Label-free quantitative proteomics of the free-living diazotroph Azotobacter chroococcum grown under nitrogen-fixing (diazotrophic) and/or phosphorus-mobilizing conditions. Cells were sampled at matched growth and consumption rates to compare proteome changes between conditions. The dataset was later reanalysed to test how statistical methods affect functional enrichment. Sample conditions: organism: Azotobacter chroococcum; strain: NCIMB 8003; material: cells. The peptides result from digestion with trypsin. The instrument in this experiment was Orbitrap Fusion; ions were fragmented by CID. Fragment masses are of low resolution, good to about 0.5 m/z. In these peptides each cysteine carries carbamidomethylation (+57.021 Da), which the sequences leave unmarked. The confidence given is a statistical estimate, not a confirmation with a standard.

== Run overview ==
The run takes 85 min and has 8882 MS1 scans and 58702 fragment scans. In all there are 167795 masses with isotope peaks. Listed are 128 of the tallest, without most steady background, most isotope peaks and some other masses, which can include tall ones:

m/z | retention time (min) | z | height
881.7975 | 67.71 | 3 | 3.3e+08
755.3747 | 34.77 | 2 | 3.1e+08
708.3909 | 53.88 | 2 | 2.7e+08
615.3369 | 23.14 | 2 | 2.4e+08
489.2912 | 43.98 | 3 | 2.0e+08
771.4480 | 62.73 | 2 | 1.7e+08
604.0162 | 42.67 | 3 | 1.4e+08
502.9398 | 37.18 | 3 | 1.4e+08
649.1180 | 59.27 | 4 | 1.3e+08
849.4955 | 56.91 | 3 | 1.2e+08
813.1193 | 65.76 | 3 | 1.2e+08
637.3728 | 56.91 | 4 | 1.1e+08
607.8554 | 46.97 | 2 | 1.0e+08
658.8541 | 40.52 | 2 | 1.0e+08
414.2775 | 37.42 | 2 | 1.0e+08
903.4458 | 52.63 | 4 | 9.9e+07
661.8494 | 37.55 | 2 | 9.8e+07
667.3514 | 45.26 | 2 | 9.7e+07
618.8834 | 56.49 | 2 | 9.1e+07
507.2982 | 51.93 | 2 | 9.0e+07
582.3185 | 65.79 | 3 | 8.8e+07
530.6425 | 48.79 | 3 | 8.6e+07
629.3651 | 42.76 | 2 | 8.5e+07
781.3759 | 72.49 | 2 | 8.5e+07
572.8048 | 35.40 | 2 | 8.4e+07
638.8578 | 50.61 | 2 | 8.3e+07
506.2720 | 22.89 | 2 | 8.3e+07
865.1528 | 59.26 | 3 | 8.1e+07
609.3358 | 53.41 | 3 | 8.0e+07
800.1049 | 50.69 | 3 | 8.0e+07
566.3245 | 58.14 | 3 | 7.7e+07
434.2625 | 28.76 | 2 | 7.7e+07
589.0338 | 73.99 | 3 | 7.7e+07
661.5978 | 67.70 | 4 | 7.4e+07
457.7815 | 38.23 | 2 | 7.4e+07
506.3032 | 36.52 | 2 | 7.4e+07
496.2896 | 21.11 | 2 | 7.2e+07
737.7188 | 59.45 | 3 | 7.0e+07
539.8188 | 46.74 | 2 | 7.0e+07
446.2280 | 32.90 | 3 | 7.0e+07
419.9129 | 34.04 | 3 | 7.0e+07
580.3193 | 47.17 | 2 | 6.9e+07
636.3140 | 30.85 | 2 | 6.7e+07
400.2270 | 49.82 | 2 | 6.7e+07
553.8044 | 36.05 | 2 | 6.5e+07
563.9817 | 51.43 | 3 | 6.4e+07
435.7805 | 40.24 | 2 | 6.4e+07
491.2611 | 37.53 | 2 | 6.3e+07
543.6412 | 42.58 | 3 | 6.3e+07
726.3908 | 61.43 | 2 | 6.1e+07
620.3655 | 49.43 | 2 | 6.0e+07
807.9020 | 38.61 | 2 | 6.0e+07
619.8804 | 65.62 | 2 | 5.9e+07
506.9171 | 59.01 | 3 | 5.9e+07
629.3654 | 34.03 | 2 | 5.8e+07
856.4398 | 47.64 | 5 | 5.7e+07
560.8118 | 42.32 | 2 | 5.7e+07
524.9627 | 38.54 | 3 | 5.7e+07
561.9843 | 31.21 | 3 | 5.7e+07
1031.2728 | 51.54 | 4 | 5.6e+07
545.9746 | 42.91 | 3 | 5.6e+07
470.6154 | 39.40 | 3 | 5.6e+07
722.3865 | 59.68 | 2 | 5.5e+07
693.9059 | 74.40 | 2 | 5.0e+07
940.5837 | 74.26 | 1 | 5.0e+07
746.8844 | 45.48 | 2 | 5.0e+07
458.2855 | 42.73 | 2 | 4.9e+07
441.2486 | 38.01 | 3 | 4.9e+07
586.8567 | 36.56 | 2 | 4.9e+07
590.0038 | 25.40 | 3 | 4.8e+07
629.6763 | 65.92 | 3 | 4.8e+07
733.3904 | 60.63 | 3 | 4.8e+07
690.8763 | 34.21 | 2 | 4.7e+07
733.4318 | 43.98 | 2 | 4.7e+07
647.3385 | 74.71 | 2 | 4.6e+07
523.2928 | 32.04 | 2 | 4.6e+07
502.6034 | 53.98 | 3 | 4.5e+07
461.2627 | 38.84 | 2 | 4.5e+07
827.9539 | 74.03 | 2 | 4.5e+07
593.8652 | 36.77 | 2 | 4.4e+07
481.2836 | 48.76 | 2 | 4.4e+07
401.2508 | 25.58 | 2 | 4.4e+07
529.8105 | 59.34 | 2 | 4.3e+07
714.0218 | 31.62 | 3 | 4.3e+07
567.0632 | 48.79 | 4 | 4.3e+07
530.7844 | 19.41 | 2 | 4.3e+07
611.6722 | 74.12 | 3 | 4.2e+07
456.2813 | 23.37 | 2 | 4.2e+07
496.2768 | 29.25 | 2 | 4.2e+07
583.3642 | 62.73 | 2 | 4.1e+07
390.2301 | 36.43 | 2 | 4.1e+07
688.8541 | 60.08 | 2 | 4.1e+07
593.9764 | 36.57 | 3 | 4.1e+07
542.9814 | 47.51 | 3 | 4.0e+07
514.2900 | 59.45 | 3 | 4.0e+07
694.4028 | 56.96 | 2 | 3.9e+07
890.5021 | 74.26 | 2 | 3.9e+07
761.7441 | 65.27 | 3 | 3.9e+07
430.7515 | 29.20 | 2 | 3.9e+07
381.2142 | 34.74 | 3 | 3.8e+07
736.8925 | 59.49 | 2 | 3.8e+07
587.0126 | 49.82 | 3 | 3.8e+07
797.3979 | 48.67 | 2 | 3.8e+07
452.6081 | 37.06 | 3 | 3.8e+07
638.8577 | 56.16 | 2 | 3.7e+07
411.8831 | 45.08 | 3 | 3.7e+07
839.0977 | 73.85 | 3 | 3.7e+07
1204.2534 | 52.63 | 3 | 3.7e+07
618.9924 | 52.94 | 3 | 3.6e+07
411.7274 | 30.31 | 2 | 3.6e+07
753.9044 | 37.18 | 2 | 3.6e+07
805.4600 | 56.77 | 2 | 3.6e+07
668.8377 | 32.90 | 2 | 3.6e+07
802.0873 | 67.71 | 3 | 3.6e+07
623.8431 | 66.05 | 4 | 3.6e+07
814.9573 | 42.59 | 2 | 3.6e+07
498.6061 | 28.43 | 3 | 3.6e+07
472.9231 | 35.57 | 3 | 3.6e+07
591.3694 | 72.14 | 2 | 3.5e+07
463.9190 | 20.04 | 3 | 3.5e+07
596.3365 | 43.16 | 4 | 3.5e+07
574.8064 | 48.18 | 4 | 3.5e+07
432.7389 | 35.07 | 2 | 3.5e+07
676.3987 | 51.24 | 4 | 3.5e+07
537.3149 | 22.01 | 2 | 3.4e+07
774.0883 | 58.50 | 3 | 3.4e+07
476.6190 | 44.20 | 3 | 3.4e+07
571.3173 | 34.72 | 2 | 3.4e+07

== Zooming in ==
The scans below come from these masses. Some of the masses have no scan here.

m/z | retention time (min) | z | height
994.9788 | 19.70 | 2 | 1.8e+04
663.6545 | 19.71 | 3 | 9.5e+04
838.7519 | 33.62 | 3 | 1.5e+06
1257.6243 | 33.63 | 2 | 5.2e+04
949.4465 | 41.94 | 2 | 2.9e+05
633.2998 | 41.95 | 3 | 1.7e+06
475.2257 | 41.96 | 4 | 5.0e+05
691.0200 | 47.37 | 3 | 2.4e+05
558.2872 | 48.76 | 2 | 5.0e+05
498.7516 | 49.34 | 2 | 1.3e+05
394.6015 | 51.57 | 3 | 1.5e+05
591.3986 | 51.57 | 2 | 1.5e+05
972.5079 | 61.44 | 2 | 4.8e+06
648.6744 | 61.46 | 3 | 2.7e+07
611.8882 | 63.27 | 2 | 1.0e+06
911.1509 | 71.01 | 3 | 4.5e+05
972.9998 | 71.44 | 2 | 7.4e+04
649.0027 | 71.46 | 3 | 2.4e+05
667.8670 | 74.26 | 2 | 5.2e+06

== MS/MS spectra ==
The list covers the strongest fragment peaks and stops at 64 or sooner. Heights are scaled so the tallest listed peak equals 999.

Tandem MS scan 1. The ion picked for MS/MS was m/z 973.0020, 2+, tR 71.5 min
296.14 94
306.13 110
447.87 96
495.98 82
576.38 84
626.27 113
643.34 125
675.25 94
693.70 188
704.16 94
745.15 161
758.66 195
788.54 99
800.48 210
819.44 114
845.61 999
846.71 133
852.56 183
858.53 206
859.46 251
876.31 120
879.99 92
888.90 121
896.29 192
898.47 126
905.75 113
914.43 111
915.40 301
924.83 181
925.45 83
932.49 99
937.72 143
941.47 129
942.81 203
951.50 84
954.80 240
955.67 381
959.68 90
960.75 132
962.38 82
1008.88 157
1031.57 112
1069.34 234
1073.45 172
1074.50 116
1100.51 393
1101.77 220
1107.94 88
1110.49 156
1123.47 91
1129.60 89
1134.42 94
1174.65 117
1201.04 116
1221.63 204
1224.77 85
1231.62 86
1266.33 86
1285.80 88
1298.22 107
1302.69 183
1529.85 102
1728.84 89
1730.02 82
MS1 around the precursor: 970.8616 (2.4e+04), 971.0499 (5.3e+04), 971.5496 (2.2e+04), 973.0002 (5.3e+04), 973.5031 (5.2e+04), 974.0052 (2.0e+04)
Putative peptide: N(deam)GQNLDKTIDGWADVVAK (0.85)
Annotated peaks: 626.27 [b6-NH3]; 643.34 [b6]; 788.54 [y7]; 845.61 [y8]; 846.71 [y8 isotope]; 915.40 [y17++]; 1073.45 [y10]; 1074.50 [y10 isotope]; 1100.51 [b10]; 1174.65 [y11]; 1302.69 [y12]; 1529.85 [b14]

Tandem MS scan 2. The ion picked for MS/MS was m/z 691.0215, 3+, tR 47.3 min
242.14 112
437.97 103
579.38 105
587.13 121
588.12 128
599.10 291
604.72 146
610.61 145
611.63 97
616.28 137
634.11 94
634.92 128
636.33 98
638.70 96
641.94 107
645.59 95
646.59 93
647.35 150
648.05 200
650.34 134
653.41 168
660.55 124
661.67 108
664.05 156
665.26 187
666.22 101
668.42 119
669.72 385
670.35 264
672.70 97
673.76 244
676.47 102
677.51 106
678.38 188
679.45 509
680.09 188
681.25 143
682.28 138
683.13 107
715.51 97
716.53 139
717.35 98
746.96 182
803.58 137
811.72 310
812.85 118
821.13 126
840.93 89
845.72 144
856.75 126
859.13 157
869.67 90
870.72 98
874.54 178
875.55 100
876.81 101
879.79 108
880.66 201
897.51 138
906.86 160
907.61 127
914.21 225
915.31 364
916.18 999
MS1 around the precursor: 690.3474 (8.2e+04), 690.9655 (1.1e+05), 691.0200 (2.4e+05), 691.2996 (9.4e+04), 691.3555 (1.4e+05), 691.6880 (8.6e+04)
Putative peptide: LQAHTDRLFDSAHIMGMK (0.99)
Annotated peaks: 242.14 [b2]; 579.38 [y5]; 669.72 [b12-H2O++ or b12-NH3++]; 678.38 [b12++]; 716.53 [y6]; 746.96 [b13++]; 803.58 [b14++]; 811.72 [y14++]; 874.54 [y8]; 875.55 [y8 isotope]; 897.51 [b16++]; 915.31 [y16++]

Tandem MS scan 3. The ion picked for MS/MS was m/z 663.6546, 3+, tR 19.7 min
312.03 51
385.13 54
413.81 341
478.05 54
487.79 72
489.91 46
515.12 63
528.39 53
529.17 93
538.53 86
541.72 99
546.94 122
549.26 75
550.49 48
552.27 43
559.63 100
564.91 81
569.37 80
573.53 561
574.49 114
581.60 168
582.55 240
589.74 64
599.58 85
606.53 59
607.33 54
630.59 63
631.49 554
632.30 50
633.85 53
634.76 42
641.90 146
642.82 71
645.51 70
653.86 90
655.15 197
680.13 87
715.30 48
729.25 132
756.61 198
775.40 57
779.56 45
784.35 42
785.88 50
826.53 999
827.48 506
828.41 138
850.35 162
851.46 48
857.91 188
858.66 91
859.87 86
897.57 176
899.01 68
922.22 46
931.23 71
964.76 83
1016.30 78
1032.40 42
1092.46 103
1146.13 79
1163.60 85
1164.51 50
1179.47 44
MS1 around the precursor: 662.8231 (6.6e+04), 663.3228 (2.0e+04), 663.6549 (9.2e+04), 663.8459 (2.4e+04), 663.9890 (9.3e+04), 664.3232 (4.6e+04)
Putative peptide: KSM(ox)DNEENKAPPVEEQK (0.99)
Annotated peaks: 413.81 [y7++]; 546.94 [b9++]; 573.53 [b10-H2O++]; 582.55 [b10++]; 729.25 [y6 or b13++]; 756.61 [y13++]; 826.53 [y7]; 827.48 [y7 isotope]; 850.35 [b7]; 851.46 [b7 isotope]; 857.91 [b15++]; 897.57 [y8]; 931.23 [y16++]; 1092.46 [b9]; 1163.60 [b10]; 1164.51 [b10 isotope]

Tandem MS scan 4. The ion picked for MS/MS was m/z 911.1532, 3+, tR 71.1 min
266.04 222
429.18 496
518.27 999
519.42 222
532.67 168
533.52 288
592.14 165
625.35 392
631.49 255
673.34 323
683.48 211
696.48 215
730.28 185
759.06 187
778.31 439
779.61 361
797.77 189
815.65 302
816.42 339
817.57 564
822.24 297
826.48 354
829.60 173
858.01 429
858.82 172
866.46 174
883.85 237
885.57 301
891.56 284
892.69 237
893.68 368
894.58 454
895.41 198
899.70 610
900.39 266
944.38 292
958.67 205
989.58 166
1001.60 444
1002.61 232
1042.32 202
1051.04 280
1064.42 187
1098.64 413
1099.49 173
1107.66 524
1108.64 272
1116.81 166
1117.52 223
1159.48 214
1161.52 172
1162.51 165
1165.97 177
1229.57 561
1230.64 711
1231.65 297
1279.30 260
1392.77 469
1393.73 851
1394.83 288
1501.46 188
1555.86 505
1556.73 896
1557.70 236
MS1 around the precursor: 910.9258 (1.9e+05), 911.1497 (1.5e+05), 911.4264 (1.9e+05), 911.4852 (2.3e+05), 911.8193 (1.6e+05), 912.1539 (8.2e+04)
Putative peptide: LDDAAPHEVLLVLDAGTGQNAINQTR (0.99)
Annotated peaks: 518.27 [y4]; 519.42 [y4 isotope]; 631.49 [y5]; 673.34 [y13++]; 730.28 [y14++]; 779.61 [y15++]; 815.65 [b16++]; 816.42 [y7]; 885.57 [b18-H2O++]; 894.58 [b18++]; 944.38 [y8]; 958.67 [b19++]; 1001.60 [y9]; 1002.61 [y9 isotope]; 1042.32 [b21-H2O++]; 1051.04 [b21++]; 1098.64 [b22-H2O++]; 1107.66 [b22++]; 1159.48 [y11 or y22++]; 1230.64 [y12]; 1231.65 [y12 isotope]; 1279.30 [b25++]

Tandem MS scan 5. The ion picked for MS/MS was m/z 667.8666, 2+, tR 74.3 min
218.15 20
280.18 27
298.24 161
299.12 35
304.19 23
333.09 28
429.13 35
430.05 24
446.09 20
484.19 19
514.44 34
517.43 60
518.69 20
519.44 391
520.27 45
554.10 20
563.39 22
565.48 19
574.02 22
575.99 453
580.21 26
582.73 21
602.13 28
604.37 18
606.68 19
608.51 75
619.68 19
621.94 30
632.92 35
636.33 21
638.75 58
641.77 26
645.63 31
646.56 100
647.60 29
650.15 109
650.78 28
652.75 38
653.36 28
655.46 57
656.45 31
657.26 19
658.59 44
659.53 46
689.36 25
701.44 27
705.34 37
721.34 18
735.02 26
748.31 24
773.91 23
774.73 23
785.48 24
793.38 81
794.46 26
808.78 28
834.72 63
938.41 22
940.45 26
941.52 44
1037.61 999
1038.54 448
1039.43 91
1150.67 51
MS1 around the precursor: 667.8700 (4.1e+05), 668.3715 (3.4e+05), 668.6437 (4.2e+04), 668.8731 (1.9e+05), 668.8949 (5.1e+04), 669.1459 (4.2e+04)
Putative peptide: SPIPFFEALSAR (0.99)
Annotated peaks: 280.18 [b3-H2O]; 298.24 [b3]; 514.44 [a5]; 517.43 [y5]; 519.44 [y9++]; 575.99 [y10++]; 646.56 [y6]; 647.60 [y6 isotope]; 689.36 [b6]; 793.38 [y7]; 794.46 [y7 isotope]; 940.45 [y8]; 1037.61 [y9]; 1038.54 [y9 isotope]; 1150.67 [y10]

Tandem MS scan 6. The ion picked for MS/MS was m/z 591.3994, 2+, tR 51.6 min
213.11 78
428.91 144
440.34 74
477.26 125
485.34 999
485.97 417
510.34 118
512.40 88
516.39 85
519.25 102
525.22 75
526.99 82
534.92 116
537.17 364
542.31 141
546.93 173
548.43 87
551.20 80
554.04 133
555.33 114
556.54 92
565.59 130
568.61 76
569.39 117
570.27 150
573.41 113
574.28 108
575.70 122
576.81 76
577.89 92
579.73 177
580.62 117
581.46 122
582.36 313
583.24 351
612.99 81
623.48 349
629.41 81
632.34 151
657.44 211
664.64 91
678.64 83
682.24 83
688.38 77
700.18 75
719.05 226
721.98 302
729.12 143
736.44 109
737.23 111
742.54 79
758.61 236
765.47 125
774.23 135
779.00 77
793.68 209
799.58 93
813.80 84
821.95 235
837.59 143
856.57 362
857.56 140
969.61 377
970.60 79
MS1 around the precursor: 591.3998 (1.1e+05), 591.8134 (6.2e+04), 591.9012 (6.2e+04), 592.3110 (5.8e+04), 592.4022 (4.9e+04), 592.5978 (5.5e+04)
Putative peptide: LVIGGLNLVKR (0.99)
Annotated peaks: 213.11 [b2]; 428.91 [y8++]; 440.34 [b5]; 485.34 [y9++]; 534.92 [y10++]; 582.36 [p-H2O++]; 583.24 [p-NH3++]; 629.41 [y5]; 742.54 [y6]; 799.58 [y7]; 856.57 [y8]; 857.56 [y8 isotope]; 969.61 [y9]; 970.60 [y9 isotope]

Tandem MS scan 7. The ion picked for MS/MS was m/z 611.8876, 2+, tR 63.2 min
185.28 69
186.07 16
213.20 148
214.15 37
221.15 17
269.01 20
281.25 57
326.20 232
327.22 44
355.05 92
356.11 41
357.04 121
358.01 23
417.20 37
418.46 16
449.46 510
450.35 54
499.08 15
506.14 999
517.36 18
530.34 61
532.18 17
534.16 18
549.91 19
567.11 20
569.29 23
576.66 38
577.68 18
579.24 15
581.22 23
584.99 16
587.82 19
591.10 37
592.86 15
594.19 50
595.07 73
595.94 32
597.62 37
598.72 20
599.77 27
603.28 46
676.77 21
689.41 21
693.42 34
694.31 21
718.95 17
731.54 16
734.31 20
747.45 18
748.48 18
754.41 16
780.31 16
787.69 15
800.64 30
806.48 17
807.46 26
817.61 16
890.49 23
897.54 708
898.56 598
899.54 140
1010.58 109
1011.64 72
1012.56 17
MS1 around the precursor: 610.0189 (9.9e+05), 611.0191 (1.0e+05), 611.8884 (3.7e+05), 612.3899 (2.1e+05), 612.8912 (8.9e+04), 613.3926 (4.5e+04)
Putative peptide: LVLPGNVIIER (0.99)
Annotated peaks: 185.28 [a2]; 213.20 [b2]; 326.20 [b3]; 417.20 [y3]; 449.46 [y8++]; 506.14 [y9++]; 530.34 [y4]; 693.42 [b7]; 897.54 [y8]; 1010.58 [y9]; 1011.64 [y9 isotope]

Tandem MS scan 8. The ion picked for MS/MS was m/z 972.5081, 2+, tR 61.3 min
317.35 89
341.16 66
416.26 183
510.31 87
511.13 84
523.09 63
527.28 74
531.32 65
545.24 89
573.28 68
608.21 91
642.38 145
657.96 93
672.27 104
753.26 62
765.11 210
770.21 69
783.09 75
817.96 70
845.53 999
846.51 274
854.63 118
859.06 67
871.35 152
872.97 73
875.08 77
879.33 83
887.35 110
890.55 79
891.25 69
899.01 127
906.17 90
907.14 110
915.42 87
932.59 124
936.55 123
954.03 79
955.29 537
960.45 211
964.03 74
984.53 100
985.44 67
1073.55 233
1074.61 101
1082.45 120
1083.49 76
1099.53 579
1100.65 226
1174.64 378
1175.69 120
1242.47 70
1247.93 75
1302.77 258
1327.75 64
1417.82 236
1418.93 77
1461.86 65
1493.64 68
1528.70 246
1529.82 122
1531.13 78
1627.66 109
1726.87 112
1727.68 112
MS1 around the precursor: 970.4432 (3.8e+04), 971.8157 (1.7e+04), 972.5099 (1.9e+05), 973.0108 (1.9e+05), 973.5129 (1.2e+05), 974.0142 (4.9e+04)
Against scan 1, the neutral mass is about 0.99 Da lighter. Shared peaks include scan 1's y8, y10, y11, y12 and y17++.
Putative peptide: NGQNLDKTIDGWADVVAK (0.99)
Annotated peaks: 317.35 [y3]; 416.26 [y4]; 510.31 [b5-NH3]; 527.28 [b5]; 531.32 [y5]; 642.38 [b6]; 753.26 [b7-NH3]; 765.11 [b14++]; 845.53 [y8]; 846.51 [y8 isotope]; 871.35 [b8]; 915.42 [y17++]; 960.45 [y9]; 984.53 [b9]; 985.44 [b9 isotope]; 1073.55 [y10]; 1074.61 [y10 isotope]; 1082.45 [b10-NH3]; 1083.49 [b10-NH3 isotope]; 1099.53 [b10]; 1100.65 [b10 isotope]; 1174.64 [y11]; 1175.69 [y11 isotope]; 1302.77 [y12]; 1417.82 [y13]; 1418.93 [y13 isotope]; 1528.70 [b14]; 1529.82 [b14 isotope]; 1627.66 [b15]; 1726.87 [b16]; 1727.68 [b16 isotope]

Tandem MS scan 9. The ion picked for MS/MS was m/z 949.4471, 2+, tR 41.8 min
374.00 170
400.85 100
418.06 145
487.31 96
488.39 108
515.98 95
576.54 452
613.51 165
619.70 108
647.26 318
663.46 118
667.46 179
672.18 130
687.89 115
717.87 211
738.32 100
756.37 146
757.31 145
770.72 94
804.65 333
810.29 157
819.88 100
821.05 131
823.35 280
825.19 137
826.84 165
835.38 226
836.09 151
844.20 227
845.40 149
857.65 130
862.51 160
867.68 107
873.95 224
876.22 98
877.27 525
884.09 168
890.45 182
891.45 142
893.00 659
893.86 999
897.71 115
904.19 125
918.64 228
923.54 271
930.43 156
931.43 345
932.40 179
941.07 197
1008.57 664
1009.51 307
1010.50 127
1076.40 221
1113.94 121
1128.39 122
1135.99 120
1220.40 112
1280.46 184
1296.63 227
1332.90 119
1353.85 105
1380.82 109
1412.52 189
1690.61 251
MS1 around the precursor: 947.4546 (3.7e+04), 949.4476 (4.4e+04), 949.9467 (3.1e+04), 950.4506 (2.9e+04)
Putative peptide: IPFECQDGKCGSCLVK (0.99)
Annotated peaks: 487.31 [b4]; 647.26 [b5]; 663.46 [y6]; 823.35 [y7]; 862.51 [a7]; 890.45 [b7]; 893.00 [y15++]; 930.43 [b8-NH3]; 1008.57 [y9]; 1009.51 [y9 isotope]

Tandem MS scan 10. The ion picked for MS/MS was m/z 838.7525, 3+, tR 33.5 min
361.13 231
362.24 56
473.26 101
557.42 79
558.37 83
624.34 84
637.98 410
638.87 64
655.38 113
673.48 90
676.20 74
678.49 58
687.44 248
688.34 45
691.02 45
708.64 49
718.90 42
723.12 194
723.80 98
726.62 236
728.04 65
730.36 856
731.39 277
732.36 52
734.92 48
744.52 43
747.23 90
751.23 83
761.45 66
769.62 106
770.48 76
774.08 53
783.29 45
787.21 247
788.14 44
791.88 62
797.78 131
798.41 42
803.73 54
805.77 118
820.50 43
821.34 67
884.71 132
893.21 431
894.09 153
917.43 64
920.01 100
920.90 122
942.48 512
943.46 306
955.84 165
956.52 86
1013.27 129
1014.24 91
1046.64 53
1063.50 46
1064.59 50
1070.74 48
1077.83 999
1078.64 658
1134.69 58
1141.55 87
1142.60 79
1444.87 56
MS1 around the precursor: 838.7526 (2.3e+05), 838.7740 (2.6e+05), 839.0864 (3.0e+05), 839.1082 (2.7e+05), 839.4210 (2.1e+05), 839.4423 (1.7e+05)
Putative peptide: SRSAAPASGKAEPVAASAASAADEPSAS (0.90)
Annotated peaks: 361.13 [y4]; 362.24 [y4 isotope]; 473.26 [b5]; 557.42 [b12++]; 624.34 [b7-NH3]; 655.38 [b14++]; 676.20 [y7]; 691.02 [b15++]; 726.62 [b16++]; 747.23 [y8]; 751.23 [b25+++]; 805.77 [b18++]; 884.71 [b20++]; 920.01 [b21++]; 955.84 [b22++]; 956.52 [a11]; 1013.27 [b23++]; 1063.50 [y12]; 1077.83 [b24++]; 1134.69 [y13]

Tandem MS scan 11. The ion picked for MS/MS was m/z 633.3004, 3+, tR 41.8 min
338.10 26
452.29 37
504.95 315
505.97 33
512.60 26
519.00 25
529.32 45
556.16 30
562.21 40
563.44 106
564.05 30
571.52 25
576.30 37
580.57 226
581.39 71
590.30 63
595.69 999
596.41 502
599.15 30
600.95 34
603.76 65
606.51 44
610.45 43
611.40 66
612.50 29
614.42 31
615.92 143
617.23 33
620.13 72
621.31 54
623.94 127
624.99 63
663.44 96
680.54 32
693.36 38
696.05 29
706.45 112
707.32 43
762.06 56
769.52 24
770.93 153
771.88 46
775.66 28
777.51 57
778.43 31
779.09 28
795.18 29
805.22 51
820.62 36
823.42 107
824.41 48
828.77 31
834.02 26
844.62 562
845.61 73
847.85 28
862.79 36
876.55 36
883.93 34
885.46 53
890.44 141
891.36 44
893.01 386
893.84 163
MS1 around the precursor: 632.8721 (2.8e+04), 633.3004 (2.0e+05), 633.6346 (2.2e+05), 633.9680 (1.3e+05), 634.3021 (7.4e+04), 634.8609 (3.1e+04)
The same neutral mass as scan 9, at another charge and at about the same time. The peaks in common include that scan's b7, y6, y7 and y15++.
Putative peptide: IPFECQDGKCGSCLVK (0.99)
Annotated peaks: 504.95 [y9++]; 563.44 [y14+++]; 595.69 [y15+++]; 606.51 [y5]; 663.44 [y6]; 706.45 [y12++]; 823.42 [y7]; 824.41 [y7 isotope]; 844.62 [y14++]; 890.44 [b7]; 891.36 [b7 isotope]; 893.01 [y15++]

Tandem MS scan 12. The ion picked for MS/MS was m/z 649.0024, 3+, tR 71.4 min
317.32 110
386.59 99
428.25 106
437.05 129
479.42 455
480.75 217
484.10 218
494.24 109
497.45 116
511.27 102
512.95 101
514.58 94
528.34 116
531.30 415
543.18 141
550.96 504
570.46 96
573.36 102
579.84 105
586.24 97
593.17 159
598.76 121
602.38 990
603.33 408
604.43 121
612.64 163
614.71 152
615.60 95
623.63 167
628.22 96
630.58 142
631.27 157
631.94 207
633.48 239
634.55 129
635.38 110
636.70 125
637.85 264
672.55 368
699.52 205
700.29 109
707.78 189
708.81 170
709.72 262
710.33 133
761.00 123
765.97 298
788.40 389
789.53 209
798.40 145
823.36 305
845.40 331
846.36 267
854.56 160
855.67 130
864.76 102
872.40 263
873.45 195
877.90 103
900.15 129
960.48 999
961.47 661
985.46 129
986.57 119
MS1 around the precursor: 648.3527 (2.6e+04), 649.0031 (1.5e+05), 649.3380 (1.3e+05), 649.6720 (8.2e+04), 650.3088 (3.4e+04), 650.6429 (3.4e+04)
Against scan 8, this peptide measures about 0.98 Da heavier. Recurring here: scan 8's y3, y5, y8 and y9.
Putative peptide: N(deam)GQNLDKTIDGWADVVAK (0.60) or NGQN(deam)LDKTIDGWADVVAK (0.25) or NGQ(deam)NLDKTIDGWADVVAK (0.05)
Annotated peaks under the best match: 317.32 [y3]; 480.75 [y9++]; 531.30 [y5]; 550.96 [b10++]; 602.38 [y6]; 603.33 [y6 isotope]; 672.55 [b12++]; 707.78 [b13++]; 788.40 [y7]; 789.53 [y7 isotope]; 823.36 [y15++]; 845.40 [y8]; 872.40 [b8]; 900.15 [b17++]; 960.48 [y9]; 961.47 [y9 isotope]; 985.46 [b9]

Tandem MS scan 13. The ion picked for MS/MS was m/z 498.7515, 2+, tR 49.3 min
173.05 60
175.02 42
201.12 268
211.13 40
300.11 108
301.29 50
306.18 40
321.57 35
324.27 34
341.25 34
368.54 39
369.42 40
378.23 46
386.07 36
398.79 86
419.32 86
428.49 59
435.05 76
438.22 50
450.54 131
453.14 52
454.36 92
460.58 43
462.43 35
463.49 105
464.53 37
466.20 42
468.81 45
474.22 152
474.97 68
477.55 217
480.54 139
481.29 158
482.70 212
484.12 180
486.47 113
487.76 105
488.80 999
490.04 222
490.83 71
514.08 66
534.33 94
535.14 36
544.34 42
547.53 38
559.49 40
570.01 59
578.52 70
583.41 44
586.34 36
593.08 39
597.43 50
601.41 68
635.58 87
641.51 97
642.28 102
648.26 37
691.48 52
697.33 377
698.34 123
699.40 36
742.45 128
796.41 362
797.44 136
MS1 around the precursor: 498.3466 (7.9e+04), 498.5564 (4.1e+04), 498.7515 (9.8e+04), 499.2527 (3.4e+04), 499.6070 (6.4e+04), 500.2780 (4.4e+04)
Putative peptide: AEVYDIMR (0.99)
Annotated peaks: 173.05 [a2]; 201.12 [b2]; 300.11 [b3]; 306.18 [y2]; 398.79 [y6++]; 419.32 [y3]; 454.36 [y7-H2O++]; 463.49 [y7++]; 534.33 [y4]; 535.14 [y4 isotope]; 691.48 [b6]; 697.33 [y5]; 698.34 [y5 isotope]; 796.41 [y6]; 797.44 [y6 isotope]

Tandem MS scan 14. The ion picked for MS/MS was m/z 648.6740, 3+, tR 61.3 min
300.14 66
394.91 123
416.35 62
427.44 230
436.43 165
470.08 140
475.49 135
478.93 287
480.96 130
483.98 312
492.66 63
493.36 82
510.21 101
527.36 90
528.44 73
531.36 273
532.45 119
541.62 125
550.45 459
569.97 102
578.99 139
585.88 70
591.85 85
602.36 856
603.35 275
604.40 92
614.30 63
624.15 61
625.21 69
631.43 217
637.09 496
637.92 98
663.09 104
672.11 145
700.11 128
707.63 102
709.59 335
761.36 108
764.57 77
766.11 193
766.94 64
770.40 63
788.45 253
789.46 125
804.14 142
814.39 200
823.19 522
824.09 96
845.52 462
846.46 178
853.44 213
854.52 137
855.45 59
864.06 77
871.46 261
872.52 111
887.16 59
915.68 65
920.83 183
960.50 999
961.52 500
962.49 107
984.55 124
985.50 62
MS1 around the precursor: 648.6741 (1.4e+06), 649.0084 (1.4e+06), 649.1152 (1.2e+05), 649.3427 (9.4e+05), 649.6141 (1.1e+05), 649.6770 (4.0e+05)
Same neutral mass as scan 8, in a different charge state and at about the same time. The peaks in common include that scan's b5, b8, b9, y4, y5, y8, y9 and y17++.
Putative peptide: NGQNLDKTIDGWADVVAK (0.99)
Annotated peaks: 300.14 [b3]; 394.91 [y7++]; 416.35 [y4]; 436.43 [b8++]; 480.96 [y9++]; 483.98 [b9-H2O++]; 492.66 [b9++]; 510.21 [b5-NH3]; 527.36 [b5]; 531.36 [y5]; 532.45 [y5 isotope]; 550.45 [b10++]; 569.97 [b11-H2O++]; 578.99 [b11++ or y11-H2O++]; 602.36 [y6]; 603.35 [y6 isotope]; 614.30 [a6]; 625.21 [b6-NH3]; 672.11 [b12++]; 707.63 [b13++]; 709.59 [y13++]; 766.11 [y14++]; 788.45 [y7]; 789.46 [y7 isotope]; 814.39 [b15++]; 823.19 [y15++]; 845.52 [y8]; 846.46 [y8 isotope]; 853.44 [b8-H2O]; 854.52 [b8-H2O isotope]; 864.06 [b16++]; 871.46 [b8]; 872.52 [b8 isotope]; 887.16 [y16++]; 915.68 [y17++]; 960.50 [y9]; 961.52 [y9 isotope]; 984.55 [b9]; 985.50 [b9 isotope]

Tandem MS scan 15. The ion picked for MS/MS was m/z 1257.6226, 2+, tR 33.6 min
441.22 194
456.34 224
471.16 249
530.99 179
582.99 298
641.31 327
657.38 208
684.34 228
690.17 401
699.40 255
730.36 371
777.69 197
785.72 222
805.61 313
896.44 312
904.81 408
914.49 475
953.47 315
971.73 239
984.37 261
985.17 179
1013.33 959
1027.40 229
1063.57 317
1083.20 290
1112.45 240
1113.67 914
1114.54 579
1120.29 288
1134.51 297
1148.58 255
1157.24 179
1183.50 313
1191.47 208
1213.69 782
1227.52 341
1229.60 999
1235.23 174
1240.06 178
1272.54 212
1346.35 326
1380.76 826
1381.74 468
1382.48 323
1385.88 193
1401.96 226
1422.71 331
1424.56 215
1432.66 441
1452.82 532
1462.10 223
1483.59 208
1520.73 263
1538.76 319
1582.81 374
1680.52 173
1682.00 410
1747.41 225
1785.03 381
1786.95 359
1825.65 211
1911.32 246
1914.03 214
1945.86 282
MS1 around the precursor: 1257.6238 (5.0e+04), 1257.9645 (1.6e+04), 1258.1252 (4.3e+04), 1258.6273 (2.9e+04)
Same neutral mass as scan 10, in a different charge state and at about the same time. Recurring here: that scan's b18++, b23++, y12 and y13.
Putative peptide: SRSAAPASGKAEPVAASAASAADEPSAS (0.90)
Annotated peaks: 456.34 [b5-NH3]; 641.31 [b7]; 805.61 [b18++]; 896.44 [b10-NH3]; 1013.33 [b23++]; 1063.57 [y12]; 1113.67 [b12]; 1114.54 [b12 isotope]; 1134.51 [y13]; 1380.76 [b15]; 1381.74 [b15 isotope]; 1538.76 [b17]; 1786.95 [y20]

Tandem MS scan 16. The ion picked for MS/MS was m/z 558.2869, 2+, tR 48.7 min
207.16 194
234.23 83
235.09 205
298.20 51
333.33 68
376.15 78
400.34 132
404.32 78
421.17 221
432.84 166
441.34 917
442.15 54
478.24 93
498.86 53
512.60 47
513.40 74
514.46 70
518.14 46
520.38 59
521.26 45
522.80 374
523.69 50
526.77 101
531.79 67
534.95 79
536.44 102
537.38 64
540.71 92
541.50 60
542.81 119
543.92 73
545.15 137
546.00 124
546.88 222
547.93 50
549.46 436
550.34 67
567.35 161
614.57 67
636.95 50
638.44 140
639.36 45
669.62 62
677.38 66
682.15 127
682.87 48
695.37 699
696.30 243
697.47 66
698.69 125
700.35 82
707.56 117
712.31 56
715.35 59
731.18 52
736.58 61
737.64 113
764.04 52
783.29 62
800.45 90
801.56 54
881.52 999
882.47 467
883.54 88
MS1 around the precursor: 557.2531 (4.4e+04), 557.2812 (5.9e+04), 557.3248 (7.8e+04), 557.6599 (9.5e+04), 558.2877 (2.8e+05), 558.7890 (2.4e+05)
Putative peptide: AYWGAYAVSK (0.99)
Annotated peaks: 207.16 [a2]; 234.23 [y2]; 235.09 [b2]; 333.33 [y3]; 404.32 [y4]; 421.17 [b3]; 441.34 [y8++]; 478.24 [b4]; 522.80 [y9++]; 549.46 [p-H2O++]; 567.35 [y5]; 638.44 [y6]; 639.36 [y6 isotope]; 677.38 [y7-H2O]; 695.37 [y7]; 696.30 [y7 isotope]; 712.31 [b6]; 783.29 [b7]; 881.52 [y8]

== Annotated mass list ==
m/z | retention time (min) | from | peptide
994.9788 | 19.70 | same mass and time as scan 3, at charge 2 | KSM(ox)DNEENKAPPVEEQK
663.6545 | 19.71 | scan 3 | KSM(ox)DNEENKAPPVEEQK
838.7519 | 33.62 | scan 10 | SRSAAPASGKAEPVAASAASAADEPSAS
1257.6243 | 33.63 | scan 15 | SRSAAPASGKAEPVAASAASAADEPSAS
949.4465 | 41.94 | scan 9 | IPFECQDGKCGSCLVK
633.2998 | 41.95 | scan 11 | IPFECQDGKCGSCLVK
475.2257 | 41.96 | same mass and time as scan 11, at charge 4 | IPFECQDGKCGSCLVK
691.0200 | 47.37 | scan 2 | LQAHTDRLFDSAHIMGMK
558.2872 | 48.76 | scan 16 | AYWGAYAVSK
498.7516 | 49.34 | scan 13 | AEVYDIMR
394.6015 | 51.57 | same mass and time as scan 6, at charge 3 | LVIGGLNLVKR
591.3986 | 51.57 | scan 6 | LVIGGLNLVKR
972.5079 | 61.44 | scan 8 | NGQNLDKTIDGWADVVAK
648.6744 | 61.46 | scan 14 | NGQNLDKTIDGWADVVAK
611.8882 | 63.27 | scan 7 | LVLPGNVIIER
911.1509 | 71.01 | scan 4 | LDDAAPHEVLLVLDAGTGQNAINQTR
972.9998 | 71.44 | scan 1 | N(deam)GQNLDKTIDGWADVVAK
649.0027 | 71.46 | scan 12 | N(deam)GQNLDKTIDGWADVVAK (site uncertain)
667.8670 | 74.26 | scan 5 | SPIPFFEALSAR